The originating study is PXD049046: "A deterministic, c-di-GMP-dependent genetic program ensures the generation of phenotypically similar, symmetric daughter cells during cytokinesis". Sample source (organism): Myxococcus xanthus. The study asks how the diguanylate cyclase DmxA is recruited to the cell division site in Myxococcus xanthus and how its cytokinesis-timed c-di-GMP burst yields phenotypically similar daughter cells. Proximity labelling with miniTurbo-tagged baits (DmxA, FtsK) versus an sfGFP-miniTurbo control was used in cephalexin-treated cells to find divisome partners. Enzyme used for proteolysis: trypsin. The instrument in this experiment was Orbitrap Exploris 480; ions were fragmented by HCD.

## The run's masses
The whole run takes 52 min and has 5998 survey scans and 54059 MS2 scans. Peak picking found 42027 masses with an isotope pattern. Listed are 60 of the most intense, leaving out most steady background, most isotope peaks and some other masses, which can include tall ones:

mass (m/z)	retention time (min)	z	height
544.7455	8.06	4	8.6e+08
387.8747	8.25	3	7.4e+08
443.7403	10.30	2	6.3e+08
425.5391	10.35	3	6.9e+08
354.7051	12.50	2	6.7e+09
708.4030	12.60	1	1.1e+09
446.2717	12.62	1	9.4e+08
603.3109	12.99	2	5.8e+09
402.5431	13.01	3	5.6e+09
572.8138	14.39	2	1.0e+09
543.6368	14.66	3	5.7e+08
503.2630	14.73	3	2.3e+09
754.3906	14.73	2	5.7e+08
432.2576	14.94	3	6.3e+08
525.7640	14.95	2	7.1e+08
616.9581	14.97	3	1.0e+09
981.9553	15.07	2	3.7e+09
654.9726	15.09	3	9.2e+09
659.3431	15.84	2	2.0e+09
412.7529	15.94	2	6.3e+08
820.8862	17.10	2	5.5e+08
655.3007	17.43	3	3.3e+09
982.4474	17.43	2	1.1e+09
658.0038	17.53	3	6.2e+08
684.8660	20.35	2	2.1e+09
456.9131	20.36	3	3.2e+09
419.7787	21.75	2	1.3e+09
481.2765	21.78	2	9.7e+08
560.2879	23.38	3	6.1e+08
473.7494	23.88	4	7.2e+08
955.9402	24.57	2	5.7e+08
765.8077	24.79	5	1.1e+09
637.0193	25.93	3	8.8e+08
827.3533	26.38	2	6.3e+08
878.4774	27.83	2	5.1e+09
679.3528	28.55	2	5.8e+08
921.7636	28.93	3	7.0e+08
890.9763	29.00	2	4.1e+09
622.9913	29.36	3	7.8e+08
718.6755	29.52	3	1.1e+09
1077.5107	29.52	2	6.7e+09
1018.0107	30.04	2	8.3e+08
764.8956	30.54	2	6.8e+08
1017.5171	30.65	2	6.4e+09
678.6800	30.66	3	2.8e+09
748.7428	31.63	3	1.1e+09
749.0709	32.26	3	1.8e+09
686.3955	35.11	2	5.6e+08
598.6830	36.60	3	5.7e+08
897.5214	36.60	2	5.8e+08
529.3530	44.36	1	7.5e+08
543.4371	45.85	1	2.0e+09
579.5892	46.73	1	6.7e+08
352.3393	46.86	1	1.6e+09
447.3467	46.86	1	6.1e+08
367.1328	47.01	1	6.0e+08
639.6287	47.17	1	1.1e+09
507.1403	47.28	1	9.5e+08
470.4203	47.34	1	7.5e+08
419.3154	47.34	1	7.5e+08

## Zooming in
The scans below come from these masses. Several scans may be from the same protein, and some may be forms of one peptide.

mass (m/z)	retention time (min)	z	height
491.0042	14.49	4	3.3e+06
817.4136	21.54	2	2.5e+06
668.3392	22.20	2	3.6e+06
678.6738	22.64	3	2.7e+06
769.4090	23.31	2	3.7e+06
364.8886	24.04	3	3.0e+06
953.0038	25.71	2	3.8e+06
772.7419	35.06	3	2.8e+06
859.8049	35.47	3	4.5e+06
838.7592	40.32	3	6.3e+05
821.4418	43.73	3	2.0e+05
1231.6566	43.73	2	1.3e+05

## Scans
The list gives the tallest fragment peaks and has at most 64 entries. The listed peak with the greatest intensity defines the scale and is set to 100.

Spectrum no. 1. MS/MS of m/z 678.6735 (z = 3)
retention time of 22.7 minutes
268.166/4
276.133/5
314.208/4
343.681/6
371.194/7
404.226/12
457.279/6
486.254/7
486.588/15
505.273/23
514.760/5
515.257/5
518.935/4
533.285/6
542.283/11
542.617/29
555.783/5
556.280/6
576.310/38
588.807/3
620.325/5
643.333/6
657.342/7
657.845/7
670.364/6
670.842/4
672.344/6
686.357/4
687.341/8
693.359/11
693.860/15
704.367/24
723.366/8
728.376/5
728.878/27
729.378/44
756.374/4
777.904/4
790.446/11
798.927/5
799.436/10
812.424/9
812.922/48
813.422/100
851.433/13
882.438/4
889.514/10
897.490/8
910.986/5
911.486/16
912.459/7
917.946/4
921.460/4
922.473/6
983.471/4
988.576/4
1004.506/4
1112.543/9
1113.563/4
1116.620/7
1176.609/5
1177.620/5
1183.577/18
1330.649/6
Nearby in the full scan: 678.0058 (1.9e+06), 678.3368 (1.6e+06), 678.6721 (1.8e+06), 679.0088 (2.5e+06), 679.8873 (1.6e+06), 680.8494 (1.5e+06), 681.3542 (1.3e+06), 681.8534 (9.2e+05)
Possible identities:
1. SLLAMHAGTTEAFQATGATR (prob. 0.90)
Protein: Non-ribosomal peptide synthetase/polyketide synthase (MXAN_3779, Q1D5W2)
Peak assignments: 314.208 is b3, 343.681 is y7-H2O^2, 404.226 is y4, 505.273 is y5, 576.310 is y6, 686.357 is y7-H2O, 687.341 is y7-NH3, 704.367 is y7, 756.374 is b15-H2O^2, 851.433 is y8, 922.473 is y9, 1112.543 is b11, 1183.577 is b12, 1330.649 is b13

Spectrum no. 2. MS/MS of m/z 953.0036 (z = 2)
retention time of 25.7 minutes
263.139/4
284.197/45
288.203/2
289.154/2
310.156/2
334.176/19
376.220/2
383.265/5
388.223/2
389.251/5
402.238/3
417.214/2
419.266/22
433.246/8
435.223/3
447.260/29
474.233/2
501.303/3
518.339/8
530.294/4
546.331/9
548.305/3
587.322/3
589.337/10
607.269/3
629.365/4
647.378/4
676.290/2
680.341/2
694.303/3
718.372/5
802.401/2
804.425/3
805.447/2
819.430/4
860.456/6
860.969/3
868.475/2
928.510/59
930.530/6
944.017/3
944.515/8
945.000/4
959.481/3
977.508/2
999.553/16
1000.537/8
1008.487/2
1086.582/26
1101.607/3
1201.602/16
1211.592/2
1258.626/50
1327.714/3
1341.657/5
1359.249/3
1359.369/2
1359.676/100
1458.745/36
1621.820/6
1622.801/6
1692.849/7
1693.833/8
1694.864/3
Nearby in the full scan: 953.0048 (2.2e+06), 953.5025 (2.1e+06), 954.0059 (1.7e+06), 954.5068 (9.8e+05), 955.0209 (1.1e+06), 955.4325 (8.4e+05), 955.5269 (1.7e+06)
Possible identities:
1. LVAYVTGDSAPLEAETLR (prob. 0.99)
Protein: Non-ribosomal peptide synthetase/polyketide synthase (MXAN_3779, Q1D5W2)
Peak assignments: 263.139 is int. YV, 284.197 is b3, 288.203 is y2, 334.176 is int. VAY, 389.251 is y3, 419.266 is a4, 433.246 is int. VAYV, 435.223 is int. AYVT, 447.260 is b4, 546.331 is b5, 589.337 is y5, 629.365 is b6-H2O, 647.378 is b6, 680.341 is y13^2, 718.372 is y6, 802.401 is y15-H2O^2, 819.430 is b8, 928.510 is y8, 959.481 is b10-H2O, 999.553 is y9, 1086.582 is y10, 1201.602 is y11, 1258.626 is y12, 1341.657 is y13-H2O, 1359.676 is y13, 1458.745 is y14, 1621.820 is y15, 1692.849 is y16

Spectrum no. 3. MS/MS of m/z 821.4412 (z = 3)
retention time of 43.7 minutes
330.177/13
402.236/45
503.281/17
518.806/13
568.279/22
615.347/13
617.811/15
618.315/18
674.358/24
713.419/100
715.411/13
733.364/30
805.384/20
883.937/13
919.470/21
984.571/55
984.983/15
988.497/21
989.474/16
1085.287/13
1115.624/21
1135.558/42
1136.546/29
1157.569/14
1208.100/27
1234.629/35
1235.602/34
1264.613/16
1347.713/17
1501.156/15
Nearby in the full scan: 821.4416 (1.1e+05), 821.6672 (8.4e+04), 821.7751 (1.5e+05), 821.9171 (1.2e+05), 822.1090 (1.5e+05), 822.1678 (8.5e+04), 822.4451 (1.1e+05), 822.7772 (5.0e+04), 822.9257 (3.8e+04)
Possible identities:
1. LPEYMVPSAFVLMGTLPLTPTGK (prob. 0.90)
Protein: Non-ribosomal peptide synthetase/polyketide synthase (MXAN_3779, Q1D5W2)
Peak assignments: 402.236 is y4, 503.281 is y5, 713.419 is y7, 733.364 is b6, 984.571 is y10, 988.497 is b9, 1115.624 is y11, 1135.558 is b10, 1234.629 is b11, 1347.713 is b12

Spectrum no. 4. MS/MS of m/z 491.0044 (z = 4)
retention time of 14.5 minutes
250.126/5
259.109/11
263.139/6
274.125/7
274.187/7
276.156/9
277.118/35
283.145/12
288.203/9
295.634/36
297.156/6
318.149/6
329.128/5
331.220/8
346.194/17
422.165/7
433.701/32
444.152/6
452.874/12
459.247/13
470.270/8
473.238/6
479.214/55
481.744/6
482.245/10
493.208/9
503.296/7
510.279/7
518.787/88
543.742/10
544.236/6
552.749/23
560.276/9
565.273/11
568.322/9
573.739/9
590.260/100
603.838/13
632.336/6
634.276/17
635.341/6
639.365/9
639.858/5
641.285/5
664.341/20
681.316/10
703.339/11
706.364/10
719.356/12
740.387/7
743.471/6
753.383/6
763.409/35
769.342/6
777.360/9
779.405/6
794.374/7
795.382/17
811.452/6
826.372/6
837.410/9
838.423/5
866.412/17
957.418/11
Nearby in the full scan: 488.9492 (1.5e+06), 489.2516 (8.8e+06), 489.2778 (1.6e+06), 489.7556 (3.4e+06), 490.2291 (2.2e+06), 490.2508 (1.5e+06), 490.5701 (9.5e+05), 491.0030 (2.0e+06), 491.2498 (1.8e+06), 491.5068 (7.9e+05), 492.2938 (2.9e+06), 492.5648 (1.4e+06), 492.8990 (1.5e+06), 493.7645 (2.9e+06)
Possible identities:
1. NAPAQSDAAVPALTHADRR (prob. 0.90)
Protein: Non-ribosomal peptide synthetase/polyketide synthase (MXAN_3779, Q1D5W2)
Peak assignments: 283.145 is b3, 297.156 is int. PAQ, 331.220 is y2, 346.194 is y9^3, 482.245 is b5, 510.279 is y9-NH3^2, 518.787 is y9^2, 568.322 is y10^2, 603.838 is y11^2, 639.365 is y12^2, 740.387 is y14^2, 826.372 is b9

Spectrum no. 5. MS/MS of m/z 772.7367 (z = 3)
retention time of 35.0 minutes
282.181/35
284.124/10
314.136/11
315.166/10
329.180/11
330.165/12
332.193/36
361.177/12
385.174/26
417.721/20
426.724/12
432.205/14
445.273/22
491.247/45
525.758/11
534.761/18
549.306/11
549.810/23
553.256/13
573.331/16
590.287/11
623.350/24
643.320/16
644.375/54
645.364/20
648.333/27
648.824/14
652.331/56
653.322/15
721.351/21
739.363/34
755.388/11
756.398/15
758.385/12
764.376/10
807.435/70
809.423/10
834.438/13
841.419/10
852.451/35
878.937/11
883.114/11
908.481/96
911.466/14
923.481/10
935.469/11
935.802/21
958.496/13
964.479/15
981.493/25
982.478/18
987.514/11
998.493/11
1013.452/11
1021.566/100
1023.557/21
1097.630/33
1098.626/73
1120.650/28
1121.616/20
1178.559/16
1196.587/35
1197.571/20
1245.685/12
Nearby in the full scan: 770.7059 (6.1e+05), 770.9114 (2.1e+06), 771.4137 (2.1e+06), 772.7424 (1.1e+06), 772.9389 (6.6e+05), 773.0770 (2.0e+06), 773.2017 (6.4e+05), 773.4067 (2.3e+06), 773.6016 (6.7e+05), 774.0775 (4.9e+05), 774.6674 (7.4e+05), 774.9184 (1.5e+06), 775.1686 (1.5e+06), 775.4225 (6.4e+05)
Possible identities:
1. TPDAPAVSLESQVLTYAQLNAK (prob. 0.90)
Protein: Non-ribosomal peptide synthetase/polyketide synthase (MXAN_3779, Q1D5W2)
Peak assignments: 284.124 is int. PDA, 314.136 is b3, 315.166 is y3-NH3, 330.165 is int. SLE, 332.193 is y3, 385.174 is b4, 445.273 is y4, 553.256 is b6, 573.331 is y5, 644.375 is y6, 652.331 is b7, 721.351 is b8-H2O, 739.363 is b8, 807.435 is y7, 834.438 is b9-H2O, 852.451 is b9, 908.481 is y8, 981.493 is b10, 1021.566 is y9, 1120.650 is y10, 1178.559 is b12-H2O, 1196.587 is b12

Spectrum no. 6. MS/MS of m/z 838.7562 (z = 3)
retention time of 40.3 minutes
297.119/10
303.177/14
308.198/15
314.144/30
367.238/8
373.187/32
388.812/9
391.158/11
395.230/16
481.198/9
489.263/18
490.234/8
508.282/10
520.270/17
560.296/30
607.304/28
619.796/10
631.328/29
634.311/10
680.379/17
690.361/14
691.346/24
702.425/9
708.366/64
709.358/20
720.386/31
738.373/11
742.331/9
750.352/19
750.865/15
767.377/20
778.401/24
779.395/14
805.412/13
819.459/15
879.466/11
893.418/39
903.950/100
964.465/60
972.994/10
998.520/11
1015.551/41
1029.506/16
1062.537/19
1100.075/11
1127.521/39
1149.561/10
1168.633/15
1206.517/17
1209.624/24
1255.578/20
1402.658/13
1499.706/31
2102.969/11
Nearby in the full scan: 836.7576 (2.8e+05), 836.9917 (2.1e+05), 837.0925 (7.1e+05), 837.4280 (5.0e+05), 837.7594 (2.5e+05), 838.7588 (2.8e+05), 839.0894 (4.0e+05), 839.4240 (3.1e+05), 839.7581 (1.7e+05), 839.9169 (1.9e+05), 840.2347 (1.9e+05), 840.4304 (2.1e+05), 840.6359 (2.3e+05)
Possible identities:
1. QGQPSPLPPLPFQYADFAAWQR (prob. 0.99)
Protein: Non-ribosomal peptide synthetase/polyketide synthase (MXAN_3779, Q1D5W2)
Peak assignments: 297.119 is b3-NH3, 303.177 is y2, 308.198 is int. PLP, 314.144 is b3, 373.187 is int. PFQ, 395.230 is int. PSPL, 481.198 is b5-NH3, 489.263 is y3, 560.296 is y4, 631.328 is y5, 680.379 is int. PPLPFQ, 690.361 is b7-H2O, 691.346 is b7-NH3, 708.366 is b7, 750.352 is y12^2, 778.401 is y6, 805.412 is b8, 893.418 is y7, 903.950 is y15^2, 964.465 is y8, 998.520 is b10-NH3, 1015.551 is b10, 1127.521 is y9, 1255.578 is y10, 1402.658 is y11, 1499.706 is y12

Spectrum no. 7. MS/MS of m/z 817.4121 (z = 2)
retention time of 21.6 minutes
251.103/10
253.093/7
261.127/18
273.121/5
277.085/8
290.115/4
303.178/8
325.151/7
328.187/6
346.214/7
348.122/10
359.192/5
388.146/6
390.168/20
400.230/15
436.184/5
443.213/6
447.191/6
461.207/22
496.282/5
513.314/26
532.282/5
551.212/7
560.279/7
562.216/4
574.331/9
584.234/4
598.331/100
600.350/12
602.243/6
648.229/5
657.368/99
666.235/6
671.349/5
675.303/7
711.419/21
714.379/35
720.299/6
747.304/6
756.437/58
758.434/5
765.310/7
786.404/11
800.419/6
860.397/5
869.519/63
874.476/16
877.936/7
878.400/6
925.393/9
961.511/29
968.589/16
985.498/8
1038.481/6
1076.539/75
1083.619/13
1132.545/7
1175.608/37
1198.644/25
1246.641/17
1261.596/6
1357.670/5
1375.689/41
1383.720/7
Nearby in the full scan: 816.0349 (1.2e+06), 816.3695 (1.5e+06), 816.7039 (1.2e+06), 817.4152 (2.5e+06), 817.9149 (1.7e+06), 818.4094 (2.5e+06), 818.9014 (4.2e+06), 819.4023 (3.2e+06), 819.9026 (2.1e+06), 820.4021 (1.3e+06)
Possible identities:
1. YSGQDDVLVGSPIAGR (prob. 0.99)
Protein: Non-ribosomal peptide synthetase/polyketide synthase (MXAN_3779, Q1D5W2)
Peak assignments: 251.103 is b2, 273.121 is int. SGQ, 290.115 is b3-H2O, 303.178 is y3, 328.187 is int. DVL, 388.146 is int. SGQD, 436.184 is b4, 443.213 is int. DDVL, 496.282 is y5-NH3, 513.314 is y5, 551.212 is b5, 600.350 is y6, 648.229 is b6-H2O, 657.368 is y7, 666.235 is b6, 747.304 is b7-H2O, 756.437 is y8, 765.310 is b7, 869.519 is y9, 878.400 is b8, 968.589 is y10, 1083.619 is y11, 1198.644 is y12, 1383.720 is y14
Likely also present: LM[Oxidation]EAVDSYIPTPQR/2 at m/z 818.41, with 261.127 is b2, 390.168 is b3, 400.230 is y3, 461.207 is b4, 560.279 is b5, 598.331 is y5, 675.303 is b6, 711.419 is y6, 874.476 is y7, 925.393 is b8, 961.511 is y8, 1038.481 is b9, 1076.539 is y9, 1175.608 is y10, 1246.641 is y11, 1375.689 is y12

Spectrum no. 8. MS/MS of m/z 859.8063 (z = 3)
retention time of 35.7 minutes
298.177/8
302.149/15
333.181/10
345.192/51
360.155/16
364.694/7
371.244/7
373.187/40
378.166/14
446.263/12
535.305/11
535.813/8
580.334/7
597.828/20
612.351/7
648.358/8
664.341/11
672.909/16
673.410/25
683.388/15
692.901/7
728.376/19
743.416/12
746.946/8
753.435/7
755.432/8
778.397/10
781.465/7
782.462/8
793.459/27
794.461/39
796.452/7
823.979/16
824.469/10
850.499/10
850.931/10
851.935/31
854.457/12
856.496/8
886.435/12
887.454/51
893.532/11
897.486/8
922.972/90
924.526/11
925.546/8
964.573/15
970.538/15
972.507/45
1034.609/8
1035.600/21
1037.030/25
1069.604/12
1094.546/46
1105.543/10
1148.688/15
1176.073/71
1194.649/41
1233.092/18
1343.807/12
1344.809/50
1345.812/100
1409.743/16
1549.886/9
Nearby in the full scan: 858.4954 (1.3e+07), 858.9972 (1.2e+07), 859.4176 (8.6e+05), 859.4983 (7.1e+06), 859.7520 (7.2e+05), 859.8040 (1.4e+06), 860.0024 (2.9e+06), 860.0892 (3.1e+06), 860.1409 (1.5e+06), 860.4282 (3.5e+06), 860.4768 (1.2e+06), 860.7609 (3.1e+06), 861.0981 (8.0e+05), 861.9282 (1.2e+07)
Possible identities:
1. TPVFQAVLNVVNTPTVDVAHQSLK (prob. 0.90)
Protein: Non-ribosomal peptide synthetase/polyketide synthase (MXAN_3779, Q1D5W2)
Peak assignments: 298.177 is b3, 597.828 is y11^2, 612.351 is y5, 648.358 is y12^2, 683.388 is y6, 743.416 is b7, 782.462 is y7, 856.496 is b8, 897.486 is y8, 970.538 is b9, 1069.604 is b10, 1194.649 is y11, 1409.743 is y13
Likely also present: APGFPVLAAVPHIIEGK/2 at m/z 858.49, with 333.181 is y3, 373.187 is b4, 446.263 is y4, 753.435 is b8, 793.459 is y7, 824.469 is b9, 1034.609 is y10, 1343.807 is y13

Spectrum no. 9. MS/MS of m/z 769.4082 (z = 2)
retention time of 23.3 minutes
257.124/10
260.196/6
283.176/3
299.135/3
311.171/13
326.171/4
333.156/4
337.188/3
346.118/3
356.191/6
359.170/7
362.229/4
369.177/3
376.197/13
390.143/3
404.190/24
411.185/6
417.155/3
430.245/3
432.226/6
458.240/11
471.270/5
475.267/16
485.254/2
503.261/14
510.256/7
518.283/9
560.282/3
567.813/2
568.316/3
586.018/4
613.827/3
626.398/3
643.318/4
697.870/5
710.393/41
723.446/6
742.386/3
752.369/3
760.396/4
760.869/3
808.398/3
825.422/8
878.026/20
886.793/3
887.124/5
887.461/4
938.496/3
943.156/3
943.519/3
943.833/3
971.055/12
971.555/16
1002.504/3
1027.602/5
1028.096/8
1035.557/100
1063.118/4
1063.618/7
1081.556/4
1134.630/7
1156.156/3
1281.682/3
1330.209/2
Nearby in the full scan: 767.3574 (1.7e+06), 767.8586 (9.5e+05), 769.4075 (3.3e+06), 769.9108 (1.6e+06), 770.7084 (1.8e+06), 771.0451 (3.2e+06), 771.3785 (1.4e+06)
Possible identities:
1. AGGAFVPIDPAAPAQR (prob. 0.90)
Protein: Non-ribosomal peptide synthetase/polyketide synthase (MXAN_3779, Q1D5W2)
Peak assignments: 257.124 is b4, 311.171 is int. AAPA, 326.171 is int. PID, 333.156 is int. GGAF, 337.188 is int. PAAP, 376.197 is a5, 404.190 is b5, 471.270 is y4, 475.267 is a6, 485.254 is b6-H2O, 503.261 is b6, 518.283 is y10^2, 567.813 is y11^2, 568.316 is y11^2+i, 710.393 is y7, 760.396 is precursor-H2O^2, 808.398 is y8-NH3, 825.422 is y8, 938.496 is y9, 1035.557 is y10, 1134.630 is y11, 1281.682 is y12

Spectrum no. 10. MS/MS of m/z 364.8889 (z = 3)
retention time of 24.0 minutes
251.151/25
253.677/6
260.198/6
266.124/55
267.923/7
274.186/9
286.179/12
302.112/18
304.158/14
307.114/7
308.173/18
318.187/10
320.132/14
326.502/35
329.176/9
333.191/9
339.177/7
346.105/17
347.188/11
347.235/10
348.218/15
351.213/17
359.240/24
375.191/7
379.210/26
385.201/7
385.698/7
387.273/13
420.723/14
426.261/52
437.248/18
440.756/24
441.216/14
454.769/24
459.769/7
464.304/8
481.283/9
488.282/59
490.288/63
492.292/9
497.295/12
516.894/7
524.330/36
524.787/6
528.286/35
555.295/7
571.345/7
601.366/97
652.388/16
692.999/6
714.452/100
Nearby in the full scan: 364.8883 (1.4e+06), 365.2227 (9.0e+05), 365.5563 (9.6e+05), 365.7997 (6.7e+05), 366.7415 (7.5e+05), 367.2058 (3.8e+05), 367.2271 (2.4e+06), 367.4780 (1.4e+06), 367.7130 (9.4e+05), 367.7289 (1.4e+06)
Possible identities:
1. LAGHLIELAR (prob. 0.99)
Protein: Non-ribosomal peptide synthetase/polyketide synthase (MXAN_3779, Q1D5W2)
Peak assignments: 251.151 is int. HL, 266.124 is int. AGH, 308.173 is int. GHL, 351.213 is a4, 359.240 is y3, 379.210 is b4, 426.261 is y7^2, 454.769 is y8^2, 459.769 is b9^2, 481.283 is y9-H2O^2, 488.282 is y4, 490.288 is y9^2, 492.292 is b5, 601.366 is y5, 714.452 is y6

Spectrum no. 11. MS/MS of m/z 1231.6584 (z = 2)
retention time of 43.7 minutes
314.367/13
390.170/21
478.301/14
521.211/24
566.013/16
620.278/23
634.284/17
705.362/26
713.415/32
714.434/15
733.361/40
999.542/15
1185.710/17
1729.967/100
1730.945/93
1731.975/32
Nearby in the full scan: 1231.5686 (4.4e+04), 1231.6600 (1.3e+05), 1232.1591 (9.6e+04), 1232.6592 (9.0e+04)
Possible identities:
1. LPEYMVPSAFVLMGTLPLTPTGK (prob. 0.60)
Protein: Non-ribosomal peptide synthetase/polyketide synthase (MXAN_3779, Q1D5W2), if the peptide is right
Peak assignments: 620.278 is int. PEYMV, 634.284 is b5, 705.362 is a6, 713.415 is y7, 733.361 is b6, 1729.967 is y17

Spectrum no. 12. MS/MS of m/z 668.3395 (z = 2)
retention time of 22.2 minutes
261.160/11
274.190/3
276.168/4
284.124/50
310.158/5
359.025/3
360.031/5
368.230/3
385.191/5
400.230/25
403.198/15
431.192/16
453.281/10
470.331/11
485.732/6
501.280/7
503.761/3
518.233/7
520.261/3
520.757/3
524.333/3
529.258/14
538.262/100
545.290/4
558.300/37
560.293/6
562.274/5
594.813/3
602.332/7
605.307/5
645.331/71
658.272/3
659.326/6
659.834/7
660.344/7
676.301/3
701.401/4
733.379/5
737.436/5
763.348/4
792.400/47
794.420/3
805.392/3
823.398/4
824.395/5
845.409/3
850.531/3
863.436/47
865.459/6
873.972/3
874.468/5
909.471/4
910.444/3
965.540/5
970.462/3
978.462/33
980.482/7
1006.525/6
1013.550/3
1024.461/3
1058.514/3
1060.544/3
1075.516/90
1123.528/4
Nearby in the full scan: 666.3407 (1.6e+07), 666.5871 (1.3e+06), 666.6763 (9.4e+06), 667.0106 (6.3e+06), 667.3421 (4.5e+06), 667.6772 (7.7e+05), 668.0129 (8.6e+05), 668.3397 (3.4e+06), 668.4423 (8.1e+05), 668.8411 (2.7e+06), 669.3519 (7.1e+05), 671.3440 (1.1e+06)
Possible identities:
1. FIPDAFSGTPGAR (prob. 0.99)
Protein: Non-ribosomal peptide synthetase/polyketide synthase (MXAN_3779, Q1D5W2)
Peak assignments: 261.160 is b2, 284.124 is int. PDA, 400.230 is y4, 431.192 is int. PDAF, 501.280 is y5, 529.258 is y11-H2O^2, 538.262 is y11^2, 558.300 is y6, 645.331 is y7, 792.400 is y8, 863.436 is y9, 978.462 is y10, 1075.516 is y11

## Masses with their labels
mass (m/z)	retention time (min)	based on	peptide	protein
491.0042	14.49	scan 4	NAPAQSDAAVPALTHADRR	Non-ribosomal peptide synthetase/polyketide synthase (Q1D5W2)
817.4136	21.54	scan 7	YSGQDDVLVGSPIAGR	Non-ribosomal peptide synthetase/polyketide synthase (Q1D5W2)
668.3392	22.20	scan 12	FIPDAFSGTPGAR	Non-ribosomal peptide synthetase/polyketide synthase (Q1D5W2)
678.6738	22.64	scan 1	SLLAMHAGTTEAFQATGATR	Non-ribosomal peptide synthetase/polyketide synthase (Q1D5W2)
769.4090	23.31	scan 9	AGGAFVPIDPAAPAQR	Non-ribosomal peptide synthetase/polyketide synthase (Q1D5W2)
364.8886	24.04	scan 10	LAGHLIELAR	Non-ribosomal peptide synthetase/polyketide synthase (Q1D5W2)
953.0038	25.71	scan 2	LVAYVTGDSAPLEAETLR	Non-ribosomal peptide synthetase/polyketide synthase (Q1D5W2)
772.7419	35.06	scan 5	TPDAPAVSLESQVLTYAQLNAK	Non-ribosomal peptide synthetase/polyketide synthase (Q1D5W2)
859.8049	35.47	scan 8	TPVFQAVLNVVNTPTVDVAHQSLK	Non-ribosomal peptide synthetase/polyketide synthase (Q1D5W2)
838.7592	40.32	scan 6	QGQPSPLPPLPFQYADFAAWQR	Non-ribosomal peptide synthetase/polyketide synthase (Q1D5W2)
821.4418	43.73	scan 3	LPEYMVPSAFVLMGTLPLTPTGK	Non-ribosomal peptide synthetase/polyketide synthase (Q1D5W2)
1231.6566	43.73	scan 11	LPEYMVPSAFVLMGTLPLTPTGK (uncertain)	Non-ribosomal peptide synthetase/polyketide synthase (Q1D5W2), if the peptide is right

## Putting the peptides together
- Scans 1, 2, 3, 4, 5, 6, 7, 8, 9, 10 and 12: 11 peptides of Non-ribosomal peptide synthetase/polyketide synthase (MXAN_3779, Q1D5W2). These scans cover residues 9046-9069, 9114-9123, 9605-9622, 9748-9766, 9928-9949, 10032-10047, 10236-10257, 10296-10311, 10390-10409, 10587-10599 and 10691-10713 of its 14274 residues. Scan 11 may belong here too.